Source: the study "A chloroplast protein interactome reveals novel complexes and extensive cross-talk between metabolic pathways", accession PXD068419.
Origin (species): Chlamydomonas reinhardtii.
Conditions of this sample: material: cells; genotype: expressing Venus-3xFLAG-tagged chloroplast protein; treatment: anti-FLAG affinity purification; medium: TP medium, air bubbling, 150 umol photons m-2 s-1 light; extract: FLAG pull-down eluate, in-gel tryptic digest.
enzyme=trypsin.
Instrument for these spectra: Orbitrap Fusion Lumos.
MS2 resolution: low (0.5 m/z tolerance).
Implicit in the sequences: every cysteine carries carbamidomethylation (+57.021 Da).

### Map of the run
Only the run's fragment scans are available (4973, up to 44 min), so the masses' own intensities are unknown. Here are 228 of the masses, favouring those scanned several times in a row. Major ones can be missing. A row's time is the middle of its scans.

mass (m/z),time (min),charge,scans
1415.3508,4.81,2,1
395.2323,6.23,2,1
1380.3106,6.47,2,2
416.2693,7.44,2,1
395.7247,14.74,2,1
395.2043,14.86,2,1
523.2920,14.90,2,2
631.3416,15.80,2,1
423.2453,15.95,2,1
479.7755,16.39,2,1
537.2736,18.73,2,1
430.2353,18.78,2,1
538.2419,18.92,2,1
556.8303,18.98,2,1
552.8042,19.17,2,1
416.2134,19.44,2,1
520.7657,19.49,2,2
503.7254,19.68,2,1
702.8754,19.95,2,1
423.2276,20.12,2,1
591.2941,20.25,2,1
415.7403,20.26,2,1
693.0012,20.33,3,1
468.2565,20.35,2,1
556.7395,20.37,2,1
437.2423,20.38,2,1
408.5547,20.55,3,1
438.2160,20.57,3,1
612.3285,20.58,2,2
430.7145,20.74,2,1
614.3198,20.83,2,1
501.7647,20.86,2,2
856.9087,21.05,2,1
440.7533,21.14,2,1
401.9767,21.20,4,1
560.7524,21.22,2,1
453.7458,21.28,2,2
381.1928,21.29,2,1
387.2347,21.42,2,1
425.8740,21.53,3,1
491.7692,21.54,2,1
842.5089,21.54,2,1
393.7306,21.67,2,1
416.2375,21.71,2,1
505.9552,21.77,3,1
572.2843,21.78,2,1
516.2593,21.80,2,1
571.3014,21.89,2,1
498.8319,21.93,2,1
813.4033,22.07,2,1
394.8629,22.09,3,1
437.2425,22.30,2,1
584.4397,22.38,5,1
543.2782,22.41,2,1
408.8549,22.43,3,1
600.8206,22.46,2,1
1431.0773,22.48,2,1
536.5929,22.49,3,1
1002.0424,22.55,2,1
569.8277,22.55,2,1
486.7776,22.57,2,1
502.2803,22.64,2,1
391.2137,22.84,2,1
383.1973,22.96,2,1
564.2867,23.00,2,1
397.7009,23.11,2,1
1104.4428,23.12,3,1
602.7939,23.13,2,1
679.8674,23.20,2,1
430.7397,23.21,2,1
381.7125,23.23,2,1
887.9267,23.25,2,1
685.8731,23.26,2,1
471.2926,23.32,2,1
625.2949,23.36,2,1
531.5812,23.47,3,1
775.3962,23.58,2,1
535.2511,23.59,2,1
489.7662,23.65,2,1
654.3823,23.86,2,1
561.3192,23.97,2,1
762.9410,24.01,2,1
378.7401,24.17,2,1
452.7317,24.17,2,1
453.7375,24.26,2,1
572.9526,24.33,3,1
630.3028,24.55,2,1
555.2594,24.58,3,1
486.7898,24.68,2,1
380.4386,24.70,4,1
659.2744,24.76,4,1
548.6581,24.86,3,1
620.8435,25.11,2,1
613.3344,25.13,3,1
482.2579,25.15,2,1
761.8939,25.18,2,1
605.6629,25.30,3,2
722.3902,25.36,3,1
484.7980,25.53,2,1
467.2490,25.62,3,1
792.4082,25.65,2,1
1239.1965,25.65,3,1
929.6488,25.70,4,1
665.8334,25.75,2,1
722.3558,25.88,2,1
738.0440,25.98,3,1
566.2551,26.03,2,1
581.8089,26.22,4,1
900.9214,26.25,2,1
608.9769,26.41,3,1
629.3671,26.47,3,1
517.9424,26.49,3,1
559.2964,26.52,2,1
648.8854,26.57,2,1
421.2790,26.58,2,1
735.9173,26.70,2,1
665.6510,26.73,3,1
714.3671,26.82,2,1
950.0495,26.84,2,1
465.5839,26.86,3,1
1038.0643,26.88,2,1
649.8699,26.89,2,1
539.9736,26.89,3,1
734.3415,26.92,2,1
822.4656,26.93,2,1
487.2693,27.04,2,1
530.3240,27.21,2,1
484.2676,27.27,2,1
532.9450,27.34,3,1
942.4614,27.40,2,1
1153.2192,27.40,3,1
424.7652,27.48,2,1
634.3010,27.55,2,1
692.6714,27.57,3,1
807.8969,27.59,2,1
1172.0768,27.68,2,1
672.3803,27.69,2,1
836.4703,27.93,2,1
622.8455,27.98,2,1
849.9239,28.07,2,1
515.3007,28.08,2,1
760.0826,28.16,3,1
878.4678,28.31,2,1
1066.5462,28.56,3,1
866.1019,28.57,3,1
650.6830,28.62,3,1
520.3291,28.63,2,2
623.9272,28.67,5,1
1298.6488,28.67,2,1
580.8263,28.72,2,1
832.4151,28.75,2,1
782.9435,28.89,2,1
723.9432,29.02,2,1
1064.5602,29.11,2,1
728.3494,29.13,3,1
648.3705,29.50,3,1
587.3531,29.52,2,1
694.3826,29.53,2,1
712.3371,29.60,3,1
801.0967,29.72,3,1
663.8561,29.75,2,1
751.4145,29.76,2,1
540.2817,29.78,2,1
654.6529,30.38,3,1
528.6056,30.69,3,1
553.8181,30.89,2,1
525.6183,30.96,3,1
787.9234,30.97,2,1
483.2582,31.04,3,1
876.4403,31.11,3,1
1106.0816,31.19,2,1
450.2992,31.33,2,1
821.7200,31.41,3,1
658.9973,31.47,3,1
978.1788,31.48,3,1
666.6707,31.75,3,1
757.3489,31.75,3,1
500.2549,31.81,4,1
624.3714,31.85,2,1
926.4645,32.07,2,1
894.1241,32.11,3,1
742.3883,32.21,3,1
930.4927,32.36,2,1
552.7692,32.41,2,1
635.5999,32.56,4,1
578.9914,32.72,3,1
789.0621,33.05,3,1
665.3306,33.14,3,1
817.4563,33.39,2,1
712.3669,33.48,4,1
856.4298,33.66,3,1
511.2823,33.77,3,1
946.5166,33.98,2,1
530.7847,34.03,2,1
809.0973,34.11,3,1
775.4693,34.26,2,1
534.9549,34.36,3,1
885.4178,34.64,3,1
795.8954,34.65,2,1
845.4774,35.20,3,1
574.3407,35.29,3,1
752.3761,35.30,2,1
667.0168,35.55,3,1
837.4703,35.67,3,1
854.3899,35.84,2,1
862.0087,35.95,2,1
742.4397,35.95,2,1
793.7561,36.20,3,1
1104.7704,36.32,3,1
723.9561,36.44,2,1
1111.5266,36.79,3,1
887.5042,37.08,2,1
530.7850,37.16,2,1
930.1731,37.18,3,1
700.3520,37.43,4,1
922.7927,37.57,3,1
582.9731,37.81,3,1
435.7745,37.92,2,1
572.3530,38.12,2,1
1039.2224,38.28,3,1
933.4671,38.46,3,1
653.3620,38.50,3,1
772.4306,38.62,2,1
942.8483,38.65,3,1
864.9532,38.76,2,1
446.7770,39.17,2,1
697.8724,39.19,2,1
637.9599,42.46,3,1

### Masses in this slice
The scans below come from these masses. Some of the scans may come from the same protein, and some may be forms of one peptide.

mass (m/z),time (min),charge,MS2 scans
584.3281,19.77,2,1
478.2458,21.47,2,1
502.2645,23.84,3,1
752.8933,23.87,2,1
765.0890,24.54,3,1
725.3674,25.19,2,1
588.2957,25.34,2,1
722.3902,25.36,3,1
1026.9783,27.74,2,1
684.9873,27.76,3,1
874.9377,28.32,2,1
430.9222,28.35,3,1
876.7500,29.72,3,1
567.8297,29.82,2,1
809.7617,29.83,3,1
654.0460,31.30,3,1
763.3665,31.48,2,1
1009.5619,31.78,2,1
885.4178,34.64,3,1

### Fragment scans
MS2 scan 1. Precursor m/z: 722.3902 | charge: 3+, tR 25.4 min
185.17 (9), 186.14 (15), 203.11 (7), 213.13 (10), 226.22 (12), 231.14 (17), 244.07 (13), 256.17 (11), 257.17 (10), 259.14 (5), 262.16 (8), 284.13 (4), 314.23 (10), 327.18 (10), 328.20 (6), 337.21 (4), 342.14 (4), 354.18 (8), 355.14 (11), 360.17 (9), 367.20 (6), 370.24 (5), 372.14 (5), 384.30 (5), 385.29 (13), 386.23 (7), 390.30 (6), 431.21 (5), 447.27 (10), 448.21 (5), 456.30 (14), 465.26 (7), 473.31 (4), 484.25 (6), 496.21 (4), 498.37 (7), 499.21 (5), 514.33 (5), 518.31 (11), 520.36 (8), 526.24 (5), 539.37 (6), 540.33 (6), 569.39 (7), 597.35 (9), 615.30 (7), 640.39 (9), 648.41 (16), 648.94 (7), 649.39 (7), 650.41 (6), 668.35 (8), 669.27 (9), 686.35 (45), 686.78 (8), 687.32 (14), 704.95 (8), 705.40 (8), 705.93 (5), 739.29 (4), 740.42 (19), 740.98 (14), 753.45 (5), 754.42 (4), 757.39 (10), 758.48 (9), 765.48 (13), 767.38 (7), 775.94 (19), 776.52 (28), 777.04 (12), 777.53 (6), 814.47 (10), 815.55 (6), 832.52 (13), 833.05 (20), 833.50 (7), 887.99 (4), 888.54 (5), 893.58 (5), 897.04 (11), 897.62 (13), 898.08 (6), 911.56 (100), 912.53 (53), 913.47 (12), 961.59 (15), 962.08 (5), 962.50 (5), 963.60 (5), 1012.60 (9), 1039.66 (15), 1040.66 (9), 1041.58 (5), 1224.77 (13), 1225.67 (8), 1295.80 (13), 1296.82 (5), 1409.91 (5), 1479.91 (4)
Best hit: AATEELAALAGKKPGAPAAGGADK - confident, 99%
Protein: glutamate--tRNA ligase (CHLRE_11g467547v5, A8JF35)
What each peak is: 262.16 y2, 390.30 y4, 447.27 y5, 518.31 y6, 814.47 y10, 911.56 y11, 456.30 y11++, 1039.66 y12, 520.36 y12++, 1224.77 y14, 1295.80 y15, 648.41 y15++, 775.94 y18++, 832.52 y19++, 897.04 y20++, 961.59 y21++, 615.30 b6, 893.58 y11-H2O, 226.22 b3-H2O, 484.25 b5-H2O, 597.35 b6-H2O, 686.35 y8 or b7, 704.95 y16++ or b15++, 757.39 y9 or b8, 912.53 y11 iso1, 1040.66 y12 iso1, 1225.67 y14 iso1, 1296.82 y15 iso1

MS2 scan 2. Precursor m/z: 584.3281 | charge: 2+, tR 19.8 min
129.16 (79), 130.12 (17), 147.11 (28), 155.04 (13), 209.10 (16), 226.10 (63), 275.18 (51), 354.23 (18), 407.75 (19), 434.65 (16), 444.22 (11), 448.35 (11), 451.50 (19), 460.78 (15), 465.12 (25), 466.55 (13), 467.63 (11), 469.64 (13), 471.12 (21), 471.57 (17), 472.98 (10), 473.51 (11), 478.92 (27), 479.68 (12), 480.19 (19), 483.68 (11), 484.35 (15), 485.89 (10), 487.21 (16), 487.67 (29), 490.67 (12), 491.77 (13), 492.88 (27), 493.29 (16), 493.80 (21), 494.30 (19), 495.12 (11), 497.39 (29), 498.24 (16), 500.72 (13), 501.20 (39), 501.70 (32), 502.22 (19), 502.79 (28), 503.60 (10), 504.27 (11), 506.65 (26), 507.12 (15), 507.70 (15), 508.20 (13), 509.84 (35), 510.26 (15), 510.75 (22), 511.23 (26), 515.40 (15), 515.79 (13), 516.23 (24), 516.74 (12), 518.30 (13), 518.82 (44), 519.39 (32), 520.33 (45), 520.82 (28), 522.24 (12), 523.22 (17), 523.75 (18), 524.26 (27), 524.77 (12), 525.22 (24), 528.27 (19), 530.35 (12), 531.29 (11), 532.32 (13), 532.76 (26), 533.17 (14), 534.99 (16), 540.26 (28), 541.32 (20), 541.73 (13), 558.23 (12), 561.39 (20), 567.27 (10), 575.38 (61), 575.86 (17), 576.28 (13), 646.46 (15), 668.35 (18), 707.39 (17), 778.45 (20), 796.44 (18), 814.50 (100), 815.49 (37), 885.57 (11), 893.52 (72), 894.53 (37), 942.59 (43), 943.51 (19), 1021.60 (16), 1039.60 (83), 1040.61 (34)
Best hit: KPGAPAAGGADKK - confident, 99%
Protein: glutamate--tRNA ligase (CHLRE_11g467547v5, A8JF35)
What each peak is: 147.11 y1, 275.18 y2, 518.30 y5, 646.46 y7, 814.50 y9, 885.57 y10, 942.59 y11, 1039.60 y12, 520.33 y12++, 226.10 b2, 354.23 b4, 707.39 b9, 778.45 b10, 893.52 b11, 1021.60 b12, 129.16 y1-H2O, 796.44 y9-H2O, 209.10 b2-NH3, 815.49 y9 iso1, 894.53 b11 iso1, 943.51 y11 iso1, 1040.61 y12 iso1

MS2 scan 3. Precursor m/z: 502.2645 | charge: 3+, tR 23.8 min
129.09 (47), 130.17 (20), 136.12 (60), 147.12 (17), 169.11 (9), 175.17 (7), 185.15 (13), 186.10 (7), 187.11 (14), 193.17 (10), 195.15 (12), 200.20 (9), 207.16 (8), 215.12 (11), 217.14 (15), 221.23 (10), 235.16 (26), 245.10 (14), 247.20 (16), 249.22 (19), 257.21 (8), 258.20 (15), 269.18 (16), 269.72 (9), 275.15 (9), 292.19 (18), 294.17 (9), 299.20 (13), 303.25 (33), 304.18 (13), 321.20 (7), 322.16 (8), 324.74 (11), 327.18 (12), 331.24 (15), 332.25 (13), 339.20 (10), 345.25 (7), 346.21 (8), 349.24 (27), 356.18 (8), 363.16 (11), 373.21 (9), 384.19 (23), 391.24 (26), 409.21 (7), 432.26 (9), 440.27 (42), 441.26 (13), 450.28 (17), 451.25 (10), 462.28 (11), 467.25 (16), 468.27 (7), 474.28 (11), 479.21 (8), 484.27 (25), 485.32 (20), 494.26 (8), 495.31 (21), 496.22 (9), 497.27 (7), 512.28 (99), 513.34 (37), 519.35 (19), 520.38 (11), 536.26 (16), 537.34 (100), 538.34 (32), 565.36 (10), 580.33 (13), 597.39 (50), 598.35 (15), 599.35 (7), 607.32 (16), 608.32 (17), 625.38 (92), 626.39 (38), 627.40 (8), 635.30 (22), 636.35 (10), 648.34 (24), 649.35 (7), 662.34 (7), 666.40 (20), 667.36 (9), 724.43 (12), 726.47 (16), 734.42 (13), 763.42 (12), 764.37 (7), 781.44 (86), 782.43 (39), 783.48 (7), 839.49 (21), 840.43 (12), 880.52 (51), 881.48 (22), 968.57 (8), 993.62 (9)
Best hit: KGYYIVDEPHGVK - confident, 99%
Protein: glutamate--tRNA ligase (CHLRE_11g467547v5, A8JF35)
What each peak is: 147.12 y1, 303.25 y3, 440.27 y4, 537.34 y5, 666.40 y6, 781.44 y7, 391.24 y7++, 880.52 y8, 993.62 y9, 349.24 b3, 175.17 b3++, 512.28 b4, 625.38 b5, 724.43 b6, 839.49 b7, 968.57 b8, 129.09 y1-H2O, 519.35 y5-H2O, 169.11 b2-NH3, 331.24 b3-H2O, 494.26 b4-H2O, 495.31 b4-NH3, 607.32 b5-H2O, 608.32 b5-NH3, 321.20 a3, 597.39 a5, 136.12 immonium Y, 441.26 y4 iso1, 496.22 b4-NH3 iso1, 513.34 b4 iso1, 538.34 y5 iso1, 626.39 b5 iso1, 667.36 y6 iso1, 782.43 y7 iso1, 840.43 b7 iso1, 881.48 y8 iso1

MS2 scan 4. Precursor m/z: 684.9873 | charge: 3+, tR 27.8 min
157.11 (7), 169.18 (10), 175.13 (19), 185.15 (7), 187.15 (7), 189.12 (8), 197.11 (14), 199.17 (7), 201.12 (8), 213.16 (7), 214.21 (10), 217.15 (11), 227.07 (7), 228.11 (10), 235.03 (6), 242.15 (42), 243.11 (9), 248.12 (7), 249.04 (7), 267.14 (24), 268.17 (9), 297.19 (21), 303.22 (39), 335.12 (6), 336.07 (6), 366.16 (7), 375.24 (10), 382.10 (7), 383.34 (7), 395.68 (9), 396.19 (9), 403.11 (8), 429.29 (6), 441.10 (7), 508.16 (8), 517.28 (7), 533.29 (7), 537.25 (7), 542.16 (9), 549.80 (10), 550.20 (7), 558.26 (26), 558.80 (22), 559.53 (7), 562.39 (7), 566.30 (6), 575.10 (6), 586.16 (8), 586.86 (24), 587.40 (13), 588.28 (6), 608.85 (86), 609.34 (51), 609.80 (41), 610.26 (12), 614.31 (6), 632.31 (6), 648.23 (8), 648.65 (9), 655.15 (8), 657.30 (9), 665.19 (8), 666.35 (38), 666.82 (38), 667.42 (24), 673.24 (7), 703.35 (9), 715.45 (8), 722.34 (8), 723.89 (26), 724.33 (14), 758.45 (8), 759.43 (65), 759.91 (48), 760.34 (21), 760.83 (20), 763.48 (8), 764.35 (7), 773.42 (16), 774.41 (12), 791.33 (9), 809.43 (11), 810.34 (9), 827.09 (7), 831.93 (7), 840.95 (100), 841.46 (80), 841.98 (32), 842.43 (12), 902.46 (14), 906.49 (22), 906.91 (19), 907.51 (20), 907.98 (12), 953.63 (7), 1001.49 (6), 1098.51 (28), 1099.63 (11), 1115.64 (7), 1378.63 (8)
Best hit: AGLMYADDTPVEAMREQR - confident, 99%
Protein: glutamate--tRNA ligase (CHLRE_11g467547v5, A8JF35)
What each peak is: 175.13 y1, 303.22 y2, 395.68 y6++, 1115.64 y9, 558.26 y9++, 608.85 y10++, 666.35 y11++, 723.89 y12++, 759.43 y13++, 840.95 y14++, 906.49 y15++, 242.15 b3, 722.34 b7, 632.31 b12++, 157.11 y1-H2O, 773.42 y6-NH3, 902.46 y7-NH3, 1001.49 y8-NH3, 214.21 a3, 809.43 a8

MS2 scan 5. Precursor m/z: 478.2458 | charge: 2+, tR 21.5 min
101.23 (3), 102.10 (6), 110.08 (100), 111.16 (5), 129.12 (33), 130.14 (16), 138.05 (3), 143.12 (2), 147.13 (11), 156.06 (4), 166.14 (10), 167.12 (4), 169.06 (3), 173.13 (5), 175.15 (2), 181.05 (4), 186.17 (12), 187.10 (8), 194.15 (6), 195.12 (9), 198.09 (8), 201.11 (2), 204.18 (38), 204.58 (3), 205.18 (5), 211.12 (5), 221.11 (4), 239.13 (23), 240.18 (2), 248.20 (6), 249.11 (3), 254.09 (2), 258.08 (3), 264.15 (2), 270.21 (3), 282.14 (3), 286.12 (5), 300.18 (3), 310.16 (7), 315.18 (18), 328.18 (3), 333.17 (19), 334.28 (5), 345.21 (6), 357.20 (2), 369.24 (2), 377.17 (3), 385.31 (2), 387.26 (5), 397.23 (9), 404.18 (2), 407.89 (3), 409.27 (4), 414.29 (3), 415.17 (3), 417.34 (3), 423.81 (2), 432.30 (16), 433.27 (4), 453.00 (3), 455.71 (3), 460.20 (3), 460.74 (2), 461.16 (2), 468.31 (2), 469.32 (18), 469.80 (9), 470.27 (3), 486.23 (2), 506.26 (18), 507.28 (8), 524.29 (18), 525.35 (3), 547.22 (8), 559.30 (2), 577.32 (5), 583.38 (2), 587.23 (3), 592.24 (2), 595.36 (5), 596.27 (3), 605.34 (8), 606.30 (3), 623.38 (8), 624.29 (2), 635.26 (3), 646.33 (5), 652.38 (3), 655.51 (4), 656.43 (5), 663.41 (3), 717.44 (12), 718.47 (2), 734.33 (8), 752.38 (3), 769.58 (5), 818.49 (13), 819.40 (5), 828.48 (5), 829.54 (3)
Best hit: HTAVDVEGK - confident, 99%
Protein: glutamate--tRNA ligase (CHLRE_11g467547v5, A8JF35)
What each peak is: 147.13 y1, 204.18 y2, 333.17 y3, 432.30 y4, 717.44 y7, 818.49 y8, 239.13 b2, 310.16 b3, 409.27 b4, 524.29 b5, 623.38 b6, 752.38 b7, 129.12 y1-H2O, 186.17 y2-H2O, 315.18 y3-H2O, 414.29 y4-H2O, 221.11 b2-H2O, 506.26 b5-H2O, 605.34 b6-H2O, 211.12 a2, 469.32 parent-H2O++, 433.27 y4 iso1, 525.35 b5 iso1, 606.30 b6-H2O iso1, 624.29 b6 iso1, 718.47 y7 iso1, 819.40 y8 iso1

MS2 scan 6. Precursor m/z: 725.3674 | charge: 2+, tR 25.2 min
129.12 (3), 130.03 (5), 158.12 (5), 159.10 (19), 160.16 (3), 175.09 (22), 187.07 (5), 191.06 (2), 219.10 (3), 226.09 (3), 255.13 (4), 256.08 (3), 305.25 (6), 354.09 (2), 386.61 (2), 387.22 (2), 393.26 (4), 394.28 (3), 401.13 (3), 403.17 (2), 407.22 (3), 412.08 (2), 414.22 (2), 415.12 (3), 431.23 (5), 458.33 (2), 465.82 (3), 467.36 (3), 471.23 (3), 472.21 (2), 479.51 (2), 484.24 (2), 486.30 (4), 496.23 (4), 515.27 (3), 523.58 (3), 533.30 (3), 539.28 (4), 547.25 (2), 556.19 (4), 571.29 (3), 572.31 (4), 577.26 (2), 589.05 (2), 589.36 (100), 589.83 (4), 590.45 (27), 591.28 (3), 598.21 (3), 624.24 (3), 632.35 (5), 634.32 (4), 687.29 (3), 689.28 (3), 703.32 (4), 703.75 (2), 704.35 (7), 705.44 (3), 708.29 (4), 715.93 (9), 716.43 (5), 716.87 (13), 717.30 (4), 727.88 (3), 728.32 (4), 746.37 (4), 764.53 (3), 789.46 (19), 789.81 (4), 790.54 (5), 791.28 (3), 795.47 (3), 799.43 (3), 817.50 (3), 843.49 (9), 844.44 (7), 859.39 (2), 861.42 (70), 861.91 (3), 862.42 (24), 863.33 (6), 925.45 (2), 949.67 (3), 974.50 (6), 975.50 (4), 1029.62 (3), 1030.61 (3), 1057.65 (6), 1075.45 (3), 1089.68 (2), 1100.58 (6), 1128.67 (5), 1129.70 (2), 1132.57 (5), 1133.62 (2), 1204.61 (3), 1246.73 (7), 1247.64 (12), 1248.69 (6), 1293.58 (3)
Best hit: SVNGTMRDPVAFR - confident, 99%
Protein: glutamate--tRNA ligase (CHLRE_11g467547v5, A8JF35)
What each peak is: 175.09 y1, 393.26 y3, 589.36 y5, 704.35 y6, 187.07 b2, 746.37 b7, 861.42 b8, 1057.65 b10, 1128.67 b11, 158.12 y1-NH3, 974.50 y8-NH3, 1132.57 y10-NH3, 728.32 b7-H2O, 159.10 a2, 1100.58 a11, 1247.64 a12, 843.49 y7-NH3 or b8-H2O, 715.93 parent-H2O++, 705.44 y6 iso1, 975.50 y8-NH3 iso1, 1129.70 b11 iso1, 1133.62 y10-NH3 iso1

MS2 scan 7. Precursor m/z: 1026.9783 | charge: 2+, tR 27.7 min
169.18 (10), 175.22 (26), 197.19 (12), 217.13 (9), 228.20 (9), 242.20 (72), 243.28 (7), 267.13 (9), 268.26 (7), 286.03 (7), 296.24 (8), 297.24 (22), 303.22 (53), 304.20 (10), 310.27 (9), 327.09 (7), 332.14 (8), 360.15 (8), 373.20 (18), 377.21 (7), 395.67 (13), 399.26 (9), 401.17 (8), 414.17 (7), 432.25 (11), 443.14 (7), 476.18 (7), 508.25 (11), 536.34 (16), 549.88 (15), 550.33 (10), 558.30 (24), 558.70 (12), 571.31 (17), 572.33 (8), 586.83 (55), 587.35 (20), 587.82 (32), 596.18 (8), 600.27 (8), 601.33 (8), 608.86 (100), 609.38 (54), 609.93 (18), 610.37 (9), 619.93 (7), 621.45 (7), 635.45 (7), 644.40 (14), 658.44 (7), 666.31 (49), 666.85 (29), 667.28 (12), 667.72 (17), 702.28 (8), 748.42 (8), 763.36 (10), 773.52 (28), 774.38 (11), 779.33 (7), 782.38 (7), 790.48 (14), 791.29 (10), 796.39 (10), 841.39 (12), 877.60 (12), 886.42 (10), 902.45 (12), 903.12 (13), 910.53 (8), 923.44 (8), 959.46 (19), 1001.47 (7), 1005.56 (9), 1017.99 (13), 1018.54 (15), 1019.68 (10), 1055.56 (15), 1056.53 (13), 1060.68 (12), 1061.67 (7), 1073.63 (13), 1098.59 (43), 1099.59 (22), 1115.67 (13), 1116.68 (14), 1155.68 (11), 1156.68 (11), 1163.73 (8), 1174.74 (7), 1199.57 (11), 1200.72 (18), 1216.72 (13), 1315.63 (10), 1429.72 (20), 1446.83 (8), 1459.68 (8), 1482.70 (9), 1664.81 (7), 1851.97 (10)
The same neutral mass as scan 4, in a different charge state and at about the same time. The peaks in common include that scan's b3, y1, y2, y9, y9++, y10++ and y11++.
Best hit: AGLMYADDTPVEAMREQR - confident, 99%
Protein: glutamate--tRNA ligase (CHLRE_11g467547v5, A8JF35)
What each peak is: 175.22 y1, 303.22 y2, 432.25 y3, 790.48 y6, 1018.54 y8, 1115.67 y9, 558.30 y9++, 1216.72 y10, 608.86 y10++, 666.31 y11++, 1446.83 y12, 242.20 b3, 373.20 b4, 536.34 b5, 414.17 y3-H2O, 571.31 y4-NH3, 702.28 y5-NH3, 902.45 y7-NH3, 1001.47 y8-NH3, 1098.59 y9-NH3, 1429.72 y12-NH3, 508.25 a5, 910.53 a9, 1017.99 parent-H2O++, 572.33 y4-NH3 iso1, 1019.68 y8 iso1, 1099.59 y9-NH3 iso1

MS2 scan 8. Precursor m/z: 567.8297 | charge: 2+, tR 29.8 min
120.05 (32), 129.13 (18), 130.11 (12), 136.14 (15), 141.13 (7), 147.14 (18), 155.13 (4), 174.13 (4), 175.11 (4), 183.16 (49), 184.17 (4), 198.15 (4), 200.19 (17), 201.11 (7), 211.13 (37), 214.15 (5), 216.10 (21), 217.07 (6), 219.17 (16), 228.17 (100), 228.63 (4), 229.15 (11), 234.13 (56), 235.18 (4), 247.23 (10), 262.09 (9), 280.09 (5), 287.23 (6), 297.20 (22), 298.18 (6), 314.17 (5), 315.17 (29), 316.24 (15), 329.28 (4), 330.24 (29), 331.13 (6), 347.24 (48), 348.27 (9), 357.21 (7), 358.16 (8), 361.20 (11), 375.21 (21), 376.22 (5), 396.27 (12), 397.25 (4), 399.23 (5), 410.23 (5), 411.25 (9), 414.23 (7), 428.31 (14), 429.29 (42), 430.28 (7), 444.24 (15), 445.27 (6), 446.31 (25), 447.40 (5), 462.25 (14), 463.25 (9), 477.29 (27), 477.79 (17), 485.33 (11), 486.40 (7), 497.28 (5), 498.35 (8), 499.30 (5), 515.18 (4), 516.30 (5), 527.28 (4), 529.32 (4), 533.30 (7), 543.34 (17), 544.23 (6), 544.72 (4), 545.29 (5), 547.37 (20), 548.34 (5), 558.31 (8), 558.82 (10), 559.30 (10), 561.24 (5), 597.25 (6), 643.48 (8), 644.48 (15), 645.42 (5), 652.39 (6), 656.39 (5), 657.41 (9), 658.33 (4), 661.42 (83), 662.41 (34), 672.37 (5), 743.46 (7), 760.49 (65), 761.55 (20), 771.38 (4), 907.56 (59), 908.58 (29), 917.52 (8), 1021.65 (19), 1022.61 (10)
Best hit: LNFVNTVLSK - confident, 99%
Protein: glutamate--tRNA ligase (CHLRE_11g467547v5, A8JF35)
What each peak is: 147.14 y1, 234.13 y2, 446.31 y4, 547.37 y5, 661.42 y6, 760.49 y7, 907.56 y8, 1021.65 y9, 228.17 b2, 375.21 b3, 129.13 y1-H2O, 329.28 y3-H2O, 330.24 y3-NH3, 428.31 y4-H2O, 429.29 y4-NH3, 529.32 y5-H2O, 643.48 y6-H2O, 743.46 y7-NH3, 211.13 b2-NH3, 357.21 b3-H2O, 358.16 b3-NH3, 672.37 b6-NH3, 771.38 b7-NH3, 200.19 a2, 347.24 y3 or a3, 558.82 parent-H2O++, 120.05 immonium F, 376.22 b3 iso1, 430.28 y4-NH3 iso1, 447.40 y4 iso1, 548.34 y5 iso1, 662.41 y6 iso1, 761.55 y7 iso1, 908.58 y8 iso1, 1022.61 y9 iso1

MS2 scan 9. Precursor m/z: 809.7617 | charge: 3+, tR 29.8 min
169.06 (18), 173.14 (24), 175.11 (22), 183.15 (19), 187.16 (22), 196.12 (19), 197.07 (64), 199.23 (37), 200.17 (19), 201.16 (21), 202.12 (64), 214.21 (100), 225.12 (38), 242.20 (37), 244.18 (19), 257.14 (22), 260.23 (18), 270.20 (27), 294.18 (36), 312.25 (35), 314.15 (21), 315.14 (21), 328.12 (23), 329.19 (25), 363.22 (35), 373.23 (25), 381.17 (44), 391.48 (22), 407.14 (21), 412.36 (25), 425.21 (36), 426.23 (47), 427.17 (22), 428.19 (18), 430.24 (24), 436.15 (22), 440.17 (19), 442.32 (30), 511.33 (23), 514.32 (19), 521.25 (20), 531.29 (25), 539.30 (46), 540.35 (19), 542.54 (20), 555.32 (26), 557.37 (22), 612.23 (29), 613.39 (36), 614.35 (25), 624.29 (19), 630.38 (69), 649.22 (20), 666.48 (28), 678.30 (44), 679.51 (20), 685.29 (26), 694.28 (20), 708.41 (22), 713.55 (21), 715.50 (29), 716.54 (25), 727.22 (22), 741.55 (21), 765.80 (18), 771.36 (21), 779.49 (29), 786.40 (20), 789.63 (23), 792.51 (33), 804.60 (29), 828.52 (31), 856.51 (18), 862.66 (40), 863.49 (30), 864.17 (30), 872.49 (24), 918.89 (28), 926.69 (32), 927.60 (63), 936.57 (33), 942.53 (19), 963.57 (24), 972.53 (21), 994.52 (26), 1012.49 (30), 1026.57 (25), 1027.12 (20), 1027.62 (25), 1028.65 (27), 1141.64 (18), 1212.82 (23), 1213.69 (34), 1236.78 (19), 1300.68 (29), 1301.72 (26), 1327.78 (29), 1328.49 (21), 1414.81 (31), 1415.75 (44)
Best hit: ATKETVPTLSVSGETFTGTM(+15.99)ILK - confident, 99%
Protein: glutamate--tRNA ligase (CHLRE_11g467547v5, A8JF35)
What each peak is: 260.23 y2, 373.23 y3, 187.16 y3++, 678.30 y6, 779.49 y7, 926.69 y8, 1027.62 y9, 1213.69 y11, 1300.68 y12, 173.14 b2, 430.24 b4, 531.29 b5, 630.38 b6, 828.52 b8, 1028.65 b10, 242.20 y2-H2O, 613.39 b6-NH3, 514.32 b5-NH3 or y9++, 1301.72 y12 iso1

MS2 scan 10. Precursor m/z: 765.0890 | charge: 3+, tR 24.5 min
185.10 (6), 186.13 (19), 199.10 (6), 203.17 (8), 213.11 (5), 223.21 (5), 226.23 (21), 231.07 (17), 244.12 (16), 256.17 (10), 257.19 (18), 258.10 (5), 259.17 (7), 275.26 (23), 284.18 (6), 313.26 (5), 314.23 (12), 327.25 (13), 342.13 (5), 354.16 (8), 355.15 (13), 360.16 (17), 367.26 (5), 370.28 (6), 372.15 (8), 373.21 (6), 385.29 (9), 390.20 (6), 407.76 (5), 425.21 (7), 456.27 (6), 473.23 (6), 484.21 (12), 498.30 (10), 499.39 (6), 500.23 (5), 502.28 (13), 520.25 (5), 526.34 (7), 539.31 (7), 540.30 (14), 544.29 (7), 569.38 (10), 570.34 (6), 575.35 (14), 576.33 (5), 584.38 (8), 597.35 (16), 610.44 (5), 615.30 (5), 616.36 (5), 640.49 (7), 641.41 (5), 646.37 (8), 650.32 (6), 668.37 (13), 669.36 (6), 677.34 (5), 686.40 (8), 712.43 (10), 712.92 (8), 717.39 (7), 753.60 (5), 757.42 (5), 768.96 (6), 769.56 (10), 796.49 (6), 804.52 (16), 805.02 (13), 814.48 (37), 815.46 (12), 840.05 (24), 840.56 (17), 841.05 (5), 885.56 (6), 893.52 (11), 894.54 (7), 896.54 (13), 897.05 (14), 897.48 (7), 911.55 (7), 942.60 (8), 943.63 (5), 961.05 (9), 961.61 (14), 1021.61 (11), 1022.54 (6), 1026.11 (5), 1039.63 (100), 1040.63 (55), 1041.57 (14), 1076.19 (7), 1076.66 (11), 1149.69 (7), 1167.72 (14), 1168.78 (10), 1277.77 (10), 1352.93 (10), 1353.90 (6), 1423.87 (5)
Against scan 1, the neutral mass is about 128.10 Da heavier. Shared peaks include that scan's b6. Moved by the same mass: scan 1's y5 to 575.35 (y6 here), y6 to 646.37 (y7 here), y10 to 942.60 (y11 here), y11 to 1039.63 (y12 here), y12 to 1167.72 (y13 here).
Best hit: AATEELAALAGKKPGAPAAGGADKK - confident, 99%
Protein: glutamate--tRNA ligase (CHLRE_11g467547v5, A8JF35)
What each peak is: 275.26 y2, 575.35 y6, 646.37 y7, 717.39 y8, 814.48 y9, 407.76 y9++, 885.56 y10, 942.60 y11, 1039.63 y12, 1167.72 y13, 584.38 y13++, 1352.93 y15, 1423.87 y16, 712.43 y16++, 768.96 y17++, 804.52 y18++, 840.05 y19++, 896.54 y20++, 961.05 y21++, 1076.19 y23++, 244.12 b3, 502.28 b5, 615.30 b6, 686.40 b7, 757.42 b8, 257.19 y2-H2O, 796.49 y9-H2O, 1021.61 y12-H2O, 1149.69 y13-H2O, 1277.77 y14-H2O, 226.23 b3-H2O, 355.15 b4-H2O, 484.21 b5-H2O, 597.35 b6-H2O, 576.33 y6 iso1, 815.46 y9 iso1, 1040.63 y12 iso1, 1168.78 y13 iso1, 1353.90 y15 iso1

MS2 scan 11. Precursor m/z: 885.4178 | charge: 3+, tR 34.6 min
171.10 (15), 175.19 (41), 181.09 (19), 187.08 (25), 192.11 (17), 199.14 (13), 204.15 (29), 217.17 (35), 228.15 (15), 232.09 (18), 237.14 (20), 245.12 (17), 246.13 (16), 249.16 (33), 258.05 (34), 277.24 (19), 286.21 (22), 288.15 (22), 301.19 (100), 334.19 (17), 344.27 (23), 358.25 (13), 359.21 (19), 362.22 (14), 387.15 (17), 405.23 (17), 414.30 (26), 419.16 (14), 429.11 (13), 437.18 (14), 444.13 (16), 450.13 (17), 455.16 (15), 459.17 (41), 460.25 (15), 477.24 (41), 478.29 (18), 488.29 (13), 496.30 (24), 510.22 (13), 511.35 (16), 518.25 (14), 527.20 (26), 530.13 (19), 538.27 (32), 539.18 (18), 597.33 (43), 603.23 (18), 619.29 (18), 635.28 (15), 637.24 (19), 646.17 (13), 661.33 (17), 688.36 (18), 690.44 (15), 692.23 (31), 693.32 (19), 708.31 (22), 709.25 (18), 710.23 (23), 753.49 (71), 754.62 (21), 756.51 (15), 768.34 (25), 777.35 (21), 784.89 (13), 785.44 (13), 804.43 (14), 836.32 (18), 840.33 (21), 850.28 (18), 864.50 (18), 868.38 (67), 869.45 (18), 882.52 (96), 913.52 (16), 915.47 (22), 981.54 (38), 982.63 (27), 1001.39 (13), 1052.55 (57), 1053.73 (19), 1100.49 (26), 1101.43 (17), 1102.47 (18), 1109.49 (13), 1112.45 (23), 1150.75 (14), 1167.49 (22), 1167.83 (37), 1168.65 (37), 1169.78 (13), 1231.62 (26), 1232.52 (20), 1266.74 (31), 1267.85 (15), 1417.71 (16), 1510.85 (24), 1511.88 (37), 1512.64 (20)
Best hit: LYPTYDCACPFVDAVEGVTHALR - confident, 99%
Protein: glutamate--tRNA ligase (CHLRE_11g467547v5, A8JF35)
What each peak is: 175.19 y1, 288.15 y2, 359.21 y3, 496.30 y4, 597.33 y5, 753.49 y7, 882.52 y8, 981.54 y9, 1052.55 y10, 1167.83 y11, 1266.74 y12, 1510.85 y14, 836.32 y15++, 277.24 b2, 913.52 b7, 864.50 y8-H2O, 249.16 a2, 754.62 y7 iso1, 982.63 y9 iso1, 1053.73 y10 iso1, 1267.85 y12 iso1

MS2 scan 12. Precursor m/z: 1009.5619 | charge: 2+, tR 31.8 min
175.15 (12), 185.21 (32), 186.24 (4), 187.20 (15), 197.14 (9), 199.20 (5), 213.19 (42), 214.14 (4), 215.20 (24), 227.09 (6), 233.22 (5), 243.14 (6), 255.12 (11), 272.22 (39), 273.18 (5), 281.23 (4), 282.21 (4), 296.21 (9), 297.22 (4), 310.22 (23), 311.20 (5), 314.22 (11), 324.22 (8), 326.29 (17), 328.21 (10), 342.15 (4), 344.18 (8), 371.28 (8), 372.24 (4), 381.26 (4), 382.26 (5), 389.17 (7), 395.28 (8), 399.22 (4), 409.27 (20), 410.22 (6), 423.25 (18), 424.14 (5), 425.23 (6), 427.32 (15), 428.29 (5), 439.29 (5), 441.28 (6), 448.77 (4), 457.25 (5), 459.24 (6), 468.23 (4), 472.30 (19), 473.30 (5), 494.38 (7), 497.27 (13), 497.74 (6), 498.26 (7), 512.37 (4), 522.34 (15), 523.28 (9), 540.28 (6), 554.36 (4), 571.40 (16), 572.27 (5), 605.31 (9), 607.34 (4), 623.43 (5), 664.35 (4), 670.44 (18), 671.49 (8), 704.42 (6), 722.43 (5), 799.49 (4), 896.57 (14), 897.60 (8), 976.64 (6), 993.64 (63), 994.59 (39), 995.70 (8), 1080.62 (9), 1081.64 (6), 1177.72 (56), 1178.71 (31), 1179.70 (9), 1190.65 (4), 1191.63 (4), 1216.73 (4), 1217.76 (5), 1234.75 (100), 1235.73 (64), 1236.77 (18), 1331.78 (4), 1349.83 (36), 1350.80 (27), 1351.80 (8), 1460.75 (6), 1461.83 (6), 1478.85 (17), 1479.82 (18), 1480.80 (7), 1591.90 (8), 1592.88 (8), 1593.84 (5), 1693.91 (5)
Best hit: VLLTLEDGPSPPEVVTVPR - confident, 99%
Protein: glutamate--tRNA ligase (CHLRE_11g467547v5, A8JF35)
What each peak is: 175.15 y1, 272.22 y2, 371.28 y3, 472.30 y4, 571.40 y5, 670.44 y6, 799.49 y7, 896.57 y8, 993.64 y9, 497.27 y9++, 1080.62 y10, 1177.72 y11, 1234.75 y12, 1349.83 y13, 1478.85 y14, 1591.90 y15, 213.19 b2, 326.29 b3, 427.32 b4, 540.28 b5, 255.12 y2-NH3, 554.36 y5-NH3, 976.64 y9-NH3, 1216.73 y12-H2O, 1217.76 y12-NH3, 1331.78 y13-H2O, 1460.75 y14-H2O, 409.27 b4-H2O, 522.34 b5-H2O, 185.21 a2, 512.37 a5, 410.22 b4-H2O iso1, 428.29 b4 iso1, 473.30 y4 iso1, 572.27 y5 iso1, 671.49 y6 iso1, 897.60 y8 iso1, 994.59 y9 iso1, 1081.64 y10 iso1, 1178.71 y11 iso1, 1235.73 y12 iso1, 1350.80 y13 iso1, 1479.82 y14 iso1, 1592.88 y15 iso1

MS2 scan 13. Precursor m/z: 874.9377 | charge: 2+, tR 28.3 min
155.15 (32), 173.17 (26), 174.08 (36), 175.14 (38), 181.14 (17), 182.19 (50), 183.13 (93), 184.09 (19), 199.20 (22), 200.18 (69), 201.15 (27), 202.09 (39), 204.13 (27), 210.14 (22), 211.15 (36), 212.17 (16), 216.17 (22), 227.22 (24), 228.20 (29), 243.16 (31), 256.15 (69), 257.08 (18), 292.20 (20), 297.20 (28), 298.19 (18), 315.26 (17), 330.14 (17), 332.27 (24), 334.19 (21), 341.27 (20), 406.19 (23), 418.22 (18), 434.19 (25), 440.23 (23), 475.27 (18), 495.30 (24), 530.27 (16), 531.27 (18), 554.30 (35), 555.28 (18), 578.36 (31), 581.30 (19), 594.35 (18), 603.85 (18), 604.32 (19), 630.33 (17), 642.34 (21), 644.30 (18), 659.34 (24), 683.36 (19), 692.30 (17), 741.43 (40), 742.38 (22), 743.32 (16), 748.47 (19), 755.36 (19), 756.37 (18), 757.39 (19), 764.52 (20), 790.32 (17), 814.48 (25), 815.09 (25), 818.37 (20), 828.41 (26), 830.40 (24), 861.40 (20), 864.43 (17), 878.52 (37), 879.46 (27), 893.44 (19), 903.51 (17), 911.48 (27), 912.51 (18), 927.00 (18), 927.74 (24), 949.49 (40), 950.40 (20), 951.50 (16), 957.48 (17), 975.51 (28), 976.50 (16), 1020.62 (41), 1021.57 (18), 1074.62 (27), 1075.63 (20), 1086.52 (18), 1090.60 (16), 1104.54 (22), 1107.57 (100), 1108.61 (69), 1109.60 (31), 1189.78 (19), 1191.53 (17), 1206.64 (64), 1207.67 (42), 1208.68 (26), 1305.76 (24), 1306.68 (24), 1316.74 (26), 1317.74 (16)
Best hit: AALLNQYFADM(+15.99)YKGK - confident, 99%
Protein: glutamate--tRNA ligase (CHLRE_11g467547v5, A8JF35)
What each peak is: 204.13 y2, 332.27 y3, 495.30 y4, 642.34 y5, 757.39 y6, 828.41 y7, 975.51 y8, 256.15 b3, 1107.57 b10, 315.26 y3-NH3, 957.48 y8-H2O, 594.35 b6-NH3, 903.51 b8-H2O, 1090.60 b10-NH3, 228.20 a3, 341.27 a4, 976.50 y8 iso1, 1108.61 b10 iso1

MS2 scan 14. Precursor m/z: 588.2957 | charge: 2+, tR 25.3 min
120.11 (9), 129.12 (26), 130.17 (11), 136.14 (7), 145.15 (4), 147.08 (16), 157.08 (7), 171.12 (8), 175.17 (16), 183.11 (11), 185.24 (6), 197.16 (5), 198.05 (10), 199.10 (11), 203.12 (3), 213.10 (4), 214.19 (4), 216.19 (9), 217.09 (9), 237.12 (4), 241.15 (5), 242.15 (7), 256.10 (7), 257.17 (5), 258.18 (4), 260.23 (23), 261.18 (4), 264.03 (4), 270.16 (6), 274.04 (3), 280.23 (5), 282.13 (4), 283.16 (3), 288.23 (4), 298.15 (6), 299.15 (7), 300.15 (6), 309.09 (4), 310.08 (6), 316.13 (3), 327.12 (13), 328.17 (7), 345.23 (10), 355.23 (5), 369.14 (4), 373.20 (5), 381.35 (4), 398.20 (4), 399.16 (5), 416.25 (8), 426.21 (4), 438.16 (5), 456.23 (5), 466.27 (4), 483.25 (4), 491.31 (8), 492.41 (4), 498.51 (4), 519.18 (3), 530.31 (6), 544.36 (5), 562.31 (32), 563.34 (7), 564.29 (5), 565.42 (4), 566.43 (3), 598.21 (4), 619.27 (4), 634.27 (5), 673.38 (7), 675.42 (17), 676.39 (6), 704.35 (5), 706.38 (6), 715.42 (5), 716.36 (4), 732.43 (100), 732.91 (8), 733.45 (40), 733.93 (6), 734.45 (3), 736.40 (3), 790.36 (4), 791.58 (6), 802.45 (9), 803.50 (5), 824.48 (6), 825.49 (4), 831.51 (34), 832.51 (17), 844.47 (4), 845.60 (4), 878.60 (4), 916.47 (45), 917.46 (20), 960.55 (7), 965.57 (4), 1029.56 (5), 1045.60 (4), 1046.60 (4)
Best hit: AGSEVGLANAMR - confident, 99%
Protein: glutamate--tRNA ligase (CHLRE_11g467547v5, A8JF35)
What each peak is: 175.17 y1, 491.31 y4, 562.31 y5, 675.42 y6, 732.43 y7, 831.51 y8, 960.55 y9, 129.12 b2, 216.19 b3, 345.23 b4, 288.23 y2-H2O, 715.42 y7-NH3, 1029.56 y10-H2O, 198.05 b3-H2O, 199.10 b3-NH3, 327.12 b4-H2O, 426.21 b5-H2O, 483.25 b6-H2O, 416.25 a5 or y8++, 492.41 y4 iso1, 563.34 y5 iso1, 676.39 y6 iso1, 832.51 y8 iso1

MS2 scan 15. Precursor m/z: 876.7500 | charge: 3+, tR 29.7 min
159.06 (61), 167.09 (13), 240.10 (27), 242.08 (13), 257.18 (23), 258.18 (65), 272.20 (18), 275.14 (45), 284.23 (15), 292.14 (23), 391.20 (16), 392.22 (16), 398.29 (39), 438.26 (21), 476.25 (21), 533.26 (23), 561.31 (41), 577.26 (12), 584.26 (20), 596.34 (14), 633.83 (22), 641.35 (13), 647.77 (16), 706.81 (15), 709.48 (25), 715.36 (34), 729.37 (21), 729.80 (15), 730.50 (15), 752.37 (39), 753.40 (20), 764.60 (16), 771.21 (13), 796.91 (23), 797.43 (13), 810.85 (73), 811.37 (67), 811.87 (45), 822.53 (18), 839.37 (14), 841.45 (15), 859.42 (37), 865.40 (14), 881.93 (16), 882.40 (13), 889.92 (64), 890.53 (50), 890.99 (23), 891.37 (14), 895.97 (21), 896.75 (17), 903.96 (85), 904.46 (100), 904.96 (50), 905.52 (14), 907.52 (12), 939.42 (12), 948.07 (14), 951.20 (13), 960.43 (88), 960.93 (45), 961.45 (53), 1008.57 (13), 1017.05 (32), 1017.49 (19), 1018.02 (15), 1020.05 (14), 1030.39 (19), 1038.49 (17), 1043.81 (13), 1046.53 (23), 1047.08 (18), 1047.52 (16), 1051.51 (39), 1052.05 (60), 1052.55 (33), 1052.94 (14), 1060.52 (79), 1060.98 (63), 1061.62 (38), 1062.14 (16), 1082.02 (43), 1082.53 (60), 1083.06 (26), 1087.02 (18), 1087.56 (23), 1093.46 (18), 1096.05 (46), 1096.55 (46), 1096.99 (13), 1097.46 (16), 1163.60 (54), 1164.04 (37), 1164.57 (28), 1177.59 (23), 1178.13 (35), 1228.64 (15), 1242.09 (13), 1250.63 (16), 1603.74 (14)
Best hit: TSEYRDREEQYYWILSAYQK - confident, 99%
Protein: glutamate--tRNA ligase (CHLRE_11g467547v5, A8JF35)
What each peak is: 275.14 y2, 438.26 y3, 596.34 y5, 709.48 y6, 822.53 y7, 1008.57 y8, 939.42 y14++, 771.21 y17+++, 752.37 b6, 647.77 b10++, 729.37 b11++, 810.85 b12++, 903.96 b13++, 960.43 b14++, 1017.05 b15++, 1060.52 b16++, 1096.05 b17++, 1177.59 b18++, 257.18 y2-H2O, 1087.02 b17-H2O++, 159.06 immonium W, 753.40 b6 iso1

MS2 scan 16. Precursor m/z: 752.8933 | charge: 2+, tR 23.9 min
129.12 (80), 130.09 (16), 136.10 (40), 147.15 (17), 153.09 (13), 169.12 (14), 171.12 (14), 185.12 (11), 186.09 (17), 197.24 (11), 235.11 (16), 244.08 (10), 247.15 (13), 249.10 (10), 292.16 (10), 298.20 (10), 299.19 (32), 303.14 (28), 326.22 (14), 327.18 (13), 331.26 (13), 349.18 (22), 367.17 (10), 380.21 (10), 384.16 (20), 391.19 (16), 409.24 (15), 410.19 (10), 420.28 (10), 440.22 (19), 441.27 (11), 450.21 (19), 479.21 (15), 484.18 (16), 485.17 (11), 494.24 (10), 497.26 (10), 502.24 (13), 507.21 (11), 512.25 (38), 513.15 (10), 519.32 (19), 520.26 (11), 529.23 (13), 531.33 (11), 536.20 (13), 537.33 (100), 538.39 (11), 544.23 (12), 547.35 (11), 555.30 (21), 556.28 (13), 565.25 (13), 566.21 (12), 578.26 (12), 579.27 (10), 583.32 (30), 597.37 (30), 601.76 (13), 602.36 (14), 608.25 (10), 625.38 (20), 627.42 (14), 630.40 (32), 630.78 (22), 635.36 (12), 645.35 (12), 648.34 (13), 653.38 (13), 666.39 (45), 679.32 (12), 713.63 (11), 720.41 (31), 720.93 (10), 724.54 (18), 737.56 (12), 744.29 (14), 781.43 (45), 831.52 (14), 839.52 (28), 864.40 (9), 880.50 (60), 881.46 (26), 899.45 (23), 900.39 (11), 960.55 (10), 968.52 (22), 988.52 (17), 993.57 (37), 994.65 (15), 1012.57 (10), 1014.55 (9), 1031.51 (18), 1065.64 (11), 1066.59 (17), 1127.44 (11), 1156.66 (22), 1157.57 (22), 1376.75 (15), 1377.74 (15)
The same neutral mass as scan 3, in a different charge state and at about the same time. Shared peaks include scan 3's y3, y4, y5, y6, y7, y7++, y8 and y9.
Best hit: KGYYIVDEPHGVK - confident, 99%
Protein: glutamate--tRNA ligase (CHLRE_11g467547v5, A8JF35)
What each peak is: 147.15 y1, 303.14 y3, 440.22 y4, 537.33 y5, 666.39 y6, 781.43 y7, 391.19 y7++, 880.50 y8, 993.57 y9, 497.26 y9++, 1156.66 y10, 1376.75 y12, 186.09 b2, 349.18 b3, 512.25 b4, 625.38 b5, 839.52 b7, 968.52 b8, 1065.64 b9, 630.40 b11++, 129.12 y1-H2O, 519.32 y5-H2O, 648.34 y6-H2O, 169.12 b2-NH3, 331.26 b3-H2O, 494.24 b4-H2O, 608.25 b5-NH3, 597.37 a5, 136.10 immonium Y, 513.15 b4 iso1, 538.39 y5 iso1, 881.46 y8 iso1, 994.65 y9 iso1, 1377.74 y12 iso1

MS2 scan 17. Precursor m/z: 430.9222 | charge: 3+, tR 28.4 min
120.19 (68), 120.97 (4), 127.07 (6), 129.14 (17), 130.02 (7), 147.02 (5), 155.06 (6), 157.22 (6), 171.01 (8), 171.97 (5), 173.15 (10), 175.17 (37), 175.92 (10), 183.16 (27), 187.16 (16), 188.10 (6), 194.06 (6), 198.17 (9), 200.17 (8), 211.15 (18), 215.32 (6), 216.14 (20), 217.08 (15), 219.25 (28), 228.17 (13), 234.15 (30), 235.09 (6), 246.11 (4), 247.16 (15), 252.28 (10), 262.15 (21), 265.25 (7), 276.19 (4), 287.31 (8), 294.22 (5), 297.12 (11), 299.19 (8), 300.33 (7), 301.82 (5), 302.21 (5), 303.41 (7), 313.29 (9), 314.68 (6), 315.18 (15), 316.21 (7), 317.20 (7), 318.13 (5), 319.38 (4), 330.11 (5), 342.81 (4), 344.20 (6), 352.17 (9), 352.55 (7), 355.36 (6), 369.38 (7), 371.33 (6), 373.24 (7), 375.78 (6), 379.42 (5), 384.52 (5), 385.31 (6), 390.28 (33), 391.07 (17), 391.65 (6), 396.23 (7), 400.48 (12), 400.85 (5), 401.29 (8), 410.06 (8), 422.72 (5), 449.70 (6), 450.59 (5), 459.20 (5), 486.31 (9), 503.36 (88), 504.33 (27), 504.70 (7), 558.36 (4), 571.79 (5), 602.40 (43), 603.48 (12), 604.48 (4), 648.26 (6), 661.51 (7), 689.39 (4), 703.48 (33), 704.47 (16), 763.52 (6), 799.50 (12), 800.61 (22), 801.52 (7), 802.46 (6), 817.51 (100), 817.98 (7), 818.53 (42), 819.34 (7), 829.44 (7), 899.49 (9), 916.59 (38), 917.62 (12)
Relative to scan 8, this peptide measures about 156.10 Da heavier. Recurring here: scan 8's b2. Shifted by that mass: scan 8's y2 to 390.28 (y3 here), y4 to 602.40 (y5 here), y5 to 703.48 (y6 here), y6 to 817.51 (y7 here), y7 to 916.59 (y8 here).
Best hit: LNFVNTVLSKR - confident, 99%
Protein: glutamate--tRNA ligase (CHLRE_11g467547v5, A8JF35)
What each peak is: 175.17 y1, 390.28 y3, 503.36 y4, 252.28 y4++, 602.40 y5, 301.82 y5++, 703.48 y6, 352.17 y6++, 817.51 y7, 916.59 y8, 228.17 b2, 689.39 b6, 373.24 y3-NH3, 799.50 y7-H2O, 211.15 b2-NH3, 200.17 a2, 120.19 immonium F, 504.33 y4 iso1, 603.48 y5 iso1, 704.47 y6 iso1, 917.62 y8 iso1

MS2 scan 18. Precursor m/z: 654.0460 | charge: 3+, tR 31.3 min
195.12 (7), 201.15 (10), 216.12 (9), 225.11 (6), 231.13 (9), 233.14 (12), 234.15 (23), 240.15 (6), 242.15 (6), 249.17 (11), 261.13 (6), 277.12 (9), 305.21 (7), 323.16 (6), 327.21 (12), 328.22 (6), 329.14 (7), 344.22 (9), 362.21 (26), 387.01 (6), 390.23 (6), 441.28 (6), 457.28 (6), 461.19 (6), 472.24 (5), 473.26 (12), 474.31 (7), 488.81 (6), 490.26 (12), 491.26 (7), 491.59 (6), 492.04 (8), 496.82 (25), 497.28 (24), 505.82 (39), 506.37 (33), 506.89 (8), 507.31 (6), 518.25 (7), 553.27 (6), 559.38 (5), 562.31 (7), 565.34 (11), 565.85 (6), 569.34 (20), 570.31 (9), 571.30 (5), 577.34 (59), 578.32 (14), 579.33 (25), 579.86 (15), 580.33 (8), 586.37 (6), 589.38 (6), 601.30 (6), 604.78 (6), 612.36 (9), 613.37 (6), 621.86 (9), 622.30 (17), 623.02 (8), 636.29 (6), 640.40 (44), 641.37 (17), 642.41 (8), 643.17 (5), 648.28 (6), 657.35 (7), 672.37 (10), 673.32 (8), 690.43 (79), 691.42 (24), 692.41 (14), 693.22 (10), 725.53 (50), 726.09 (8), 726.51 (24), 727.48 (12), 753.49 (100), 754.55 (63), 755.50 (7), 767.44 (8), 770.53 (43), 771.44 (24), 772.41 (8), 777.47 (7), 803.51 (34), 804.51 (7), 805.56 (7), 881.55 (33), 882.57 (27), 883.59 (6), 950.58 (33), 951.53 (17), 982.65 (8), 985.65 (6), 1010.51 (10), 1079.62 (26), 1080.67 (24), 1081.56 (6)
Best hit: GLRIEALKEFILSQGASK - confident, 99%
Protein: glutamate--tRNA ligase (CHLRE_11g467547v5, A8JF35)
What each peak is: 234.15 y2, 305.21 y3, 362.21 y4, 490.26 y5, 577.34 y6, 690.43 y7, 803.51 y8, 950.58 y9, 1079.62 y10, 327.21 b3, 569.34 b5, 640.40 b6, 753.49 b7, 881.55 b8, 1010.51 b9, 505.82 b9++, 579.33 b10++, 216.12 y2-H2O, 344.22 y4-H2O, 472.24 y5-H2O, 473.26 y5-NH3, 559.38 y6-H2O, 672.37 y7-H2O, 622.30 b6-H2O, 496.82 b9-H2O++, 612.36 a6, 725.53 a7, 570.31 b5 iso1, 578.32 y6 iso1, 641.37 b6 iso1, 691.42 y7 iso1, 754.55 b7 iso1, 804.51 y8 iso1, 951.53 y9 iso1

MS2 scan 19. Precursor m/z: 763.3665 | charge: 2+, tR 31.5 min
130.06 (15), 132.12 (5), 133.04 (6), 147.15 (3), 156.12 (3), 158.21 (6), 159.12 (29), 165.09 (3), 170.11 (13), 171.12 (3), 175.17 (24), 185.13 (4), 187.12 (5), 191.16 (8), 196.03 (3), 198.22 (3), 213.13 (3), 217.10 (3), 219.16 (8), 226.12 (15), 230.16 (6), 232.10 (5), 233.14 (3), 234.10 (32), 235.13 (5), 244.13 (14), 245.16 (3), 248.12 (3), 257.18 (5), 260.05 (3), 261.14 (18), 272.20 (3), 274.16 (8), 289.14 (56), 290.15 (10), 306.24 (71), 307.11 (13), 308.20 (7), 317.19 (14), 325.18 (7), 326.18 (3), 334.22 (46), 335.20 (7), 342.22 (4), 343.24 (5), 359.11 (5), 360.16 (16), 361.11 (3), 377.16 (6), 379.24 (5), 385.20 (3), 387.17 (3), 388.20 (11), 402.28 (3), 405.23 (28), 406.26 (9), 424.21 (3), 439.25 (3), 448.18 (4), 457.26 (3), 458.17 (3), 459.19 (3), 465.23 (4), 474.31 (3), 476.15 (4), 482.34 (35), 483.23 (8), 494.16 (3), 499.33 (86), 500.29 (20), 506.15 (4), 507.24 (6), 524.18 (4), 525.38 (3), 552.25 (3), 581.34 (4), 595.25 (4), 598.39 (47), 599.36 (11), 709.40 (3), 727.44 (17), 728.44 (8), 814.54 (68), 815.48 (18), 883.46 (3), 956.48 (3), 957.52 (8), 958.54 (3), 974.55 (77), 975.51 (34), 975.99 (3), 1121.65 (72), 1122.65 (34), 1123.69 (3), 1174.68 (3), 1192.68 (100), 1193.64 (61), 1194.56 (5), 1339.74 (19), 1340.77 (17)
Best hit: WFAFCSEVPQVR - confident, 99%
Protein: glutamate--tRNA ligase (CHLRE_11g467547v5, A8JF35)
What each peak is: 175.17 y1, 274.16 y2, 402.28 y3, 499.33 y4, 598.39 y5, 727.44 y6, 814.54 y7, 974.55 y8, 1121.65 y9, 1192.68 y10, 1339.74 y11, 334.22 b2, 405.23 b3, 552.25 b4, 158.21 y1-NH3, 257.18 y2-NH3, 385.20 y3-NH3, 482.34 y4-NH3, 581.34 y5-NH3, 709.40 y6-H2O, 956.48 y8-H2O, 957.52 y8-NH3, 1174.68 y10-H2O, 317.19 b2-NH3, 387.17 b3-H2O, 388.20 b3-NH3, 306.24 a2, 377.16 a3, 406.26 b3 iso1, 483.23 y4-NH3 iso1, 500.29 y4 iso1, 599.36 y5 iso1, 728.44 y6 iso1, 815.48 y7 iso1, 958.54 y8-NH3 iso1, 975.51 y8 iso1, 1122.65 y9 iso1, 1193.64 y10 iso1, 1340.77 y11 iso1

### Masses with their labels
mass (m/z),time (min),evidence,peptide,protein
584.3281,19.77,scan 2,KPGAPAAGGADKK,glutamate--tRNA ligase (A8JF35)
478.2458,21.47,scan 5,HTAVDVEGK,glutamate--tRNA ligase (A8JF35)
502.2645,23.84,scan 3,KGYYIVDEPHGVK,glutamate--tRNA ligase (A8JF35)
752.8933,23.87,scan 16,KGYYIVDEPHGVK,glutamate--tRNA ligase (A8JF35)
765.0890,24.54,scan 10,AATEELAALAGKKPGAPAAGGADKK,glutamate--tRNA ligase (A8JF35)
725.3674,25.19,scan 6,SVNGTMRDPVAFR,glutamate--tRNA ligase (A8JF35)
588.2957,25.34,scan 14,AGSEVGLANAMR,glutamate--tRNA ligase (A8JF35)
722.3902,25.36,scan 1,AATEELAALAGKKPGAPAAGGADK,glutamate--tRNA ligase (A8JF35)
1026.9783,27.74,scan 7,AGLMYADDTPVEAMREQR,glutamate--tRNA ligase (A8JF35)
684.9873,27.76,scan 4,AGLMYADDTPVEAMREQR,glutamate--tRNA ligase (A8JF35)
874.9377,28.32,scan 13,AALLNQYFADM(+15.99)YKGK,glutamate--tRNA ligase (A8JF35)
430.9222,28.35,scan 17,LNFVNTVLSKR,glutamate--tRNA ligase (A8JF35)
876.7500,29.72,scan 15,TSEYRDREEQYYWILSAYQK,glutamate--tRNA ligase (A8JF35)
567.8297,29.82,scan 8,LNFVNTVLSK,glutamate--tRNA ligase (A8JF35)
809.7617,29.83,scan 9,ATKETVPTLSVSGETFTGTM(+15.99)ILK,glutamate--tRNA ligase (A8JF35)
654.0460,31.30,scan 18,GLRIEALKEFILSQGASK,glutamate--tRNA ligase (A8JF35)
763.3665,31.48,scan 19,WFAFCSEVPQVR,glutamate--tRNA ligase (A8JF35)
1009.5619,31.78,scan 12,VLLTLEDGPSPPEVVTVPR,glutamate--tRNA ligase (A8JF35)
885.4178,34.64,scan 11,LYPTYDCACPFVDAVEGVTHALR,glutamate--tRNA ligase (A8JF35)

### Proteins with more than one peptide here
- Scans 1, 2, 3, 4, 5, 6, 7, 8, 9, 10, 11, 12, 13, 14, 15, 16, 17, 18 and 19: 17 peptides of glutamate--tRNA ligase (CHLRE_11g467547v5, A8JF35). These scans cover residues 35-57, 150-186, 253-267, 322-339, 364-375, 382-394, 409-451, 468-478, 507-524, 549-576 and 720-732 of its 763 residues.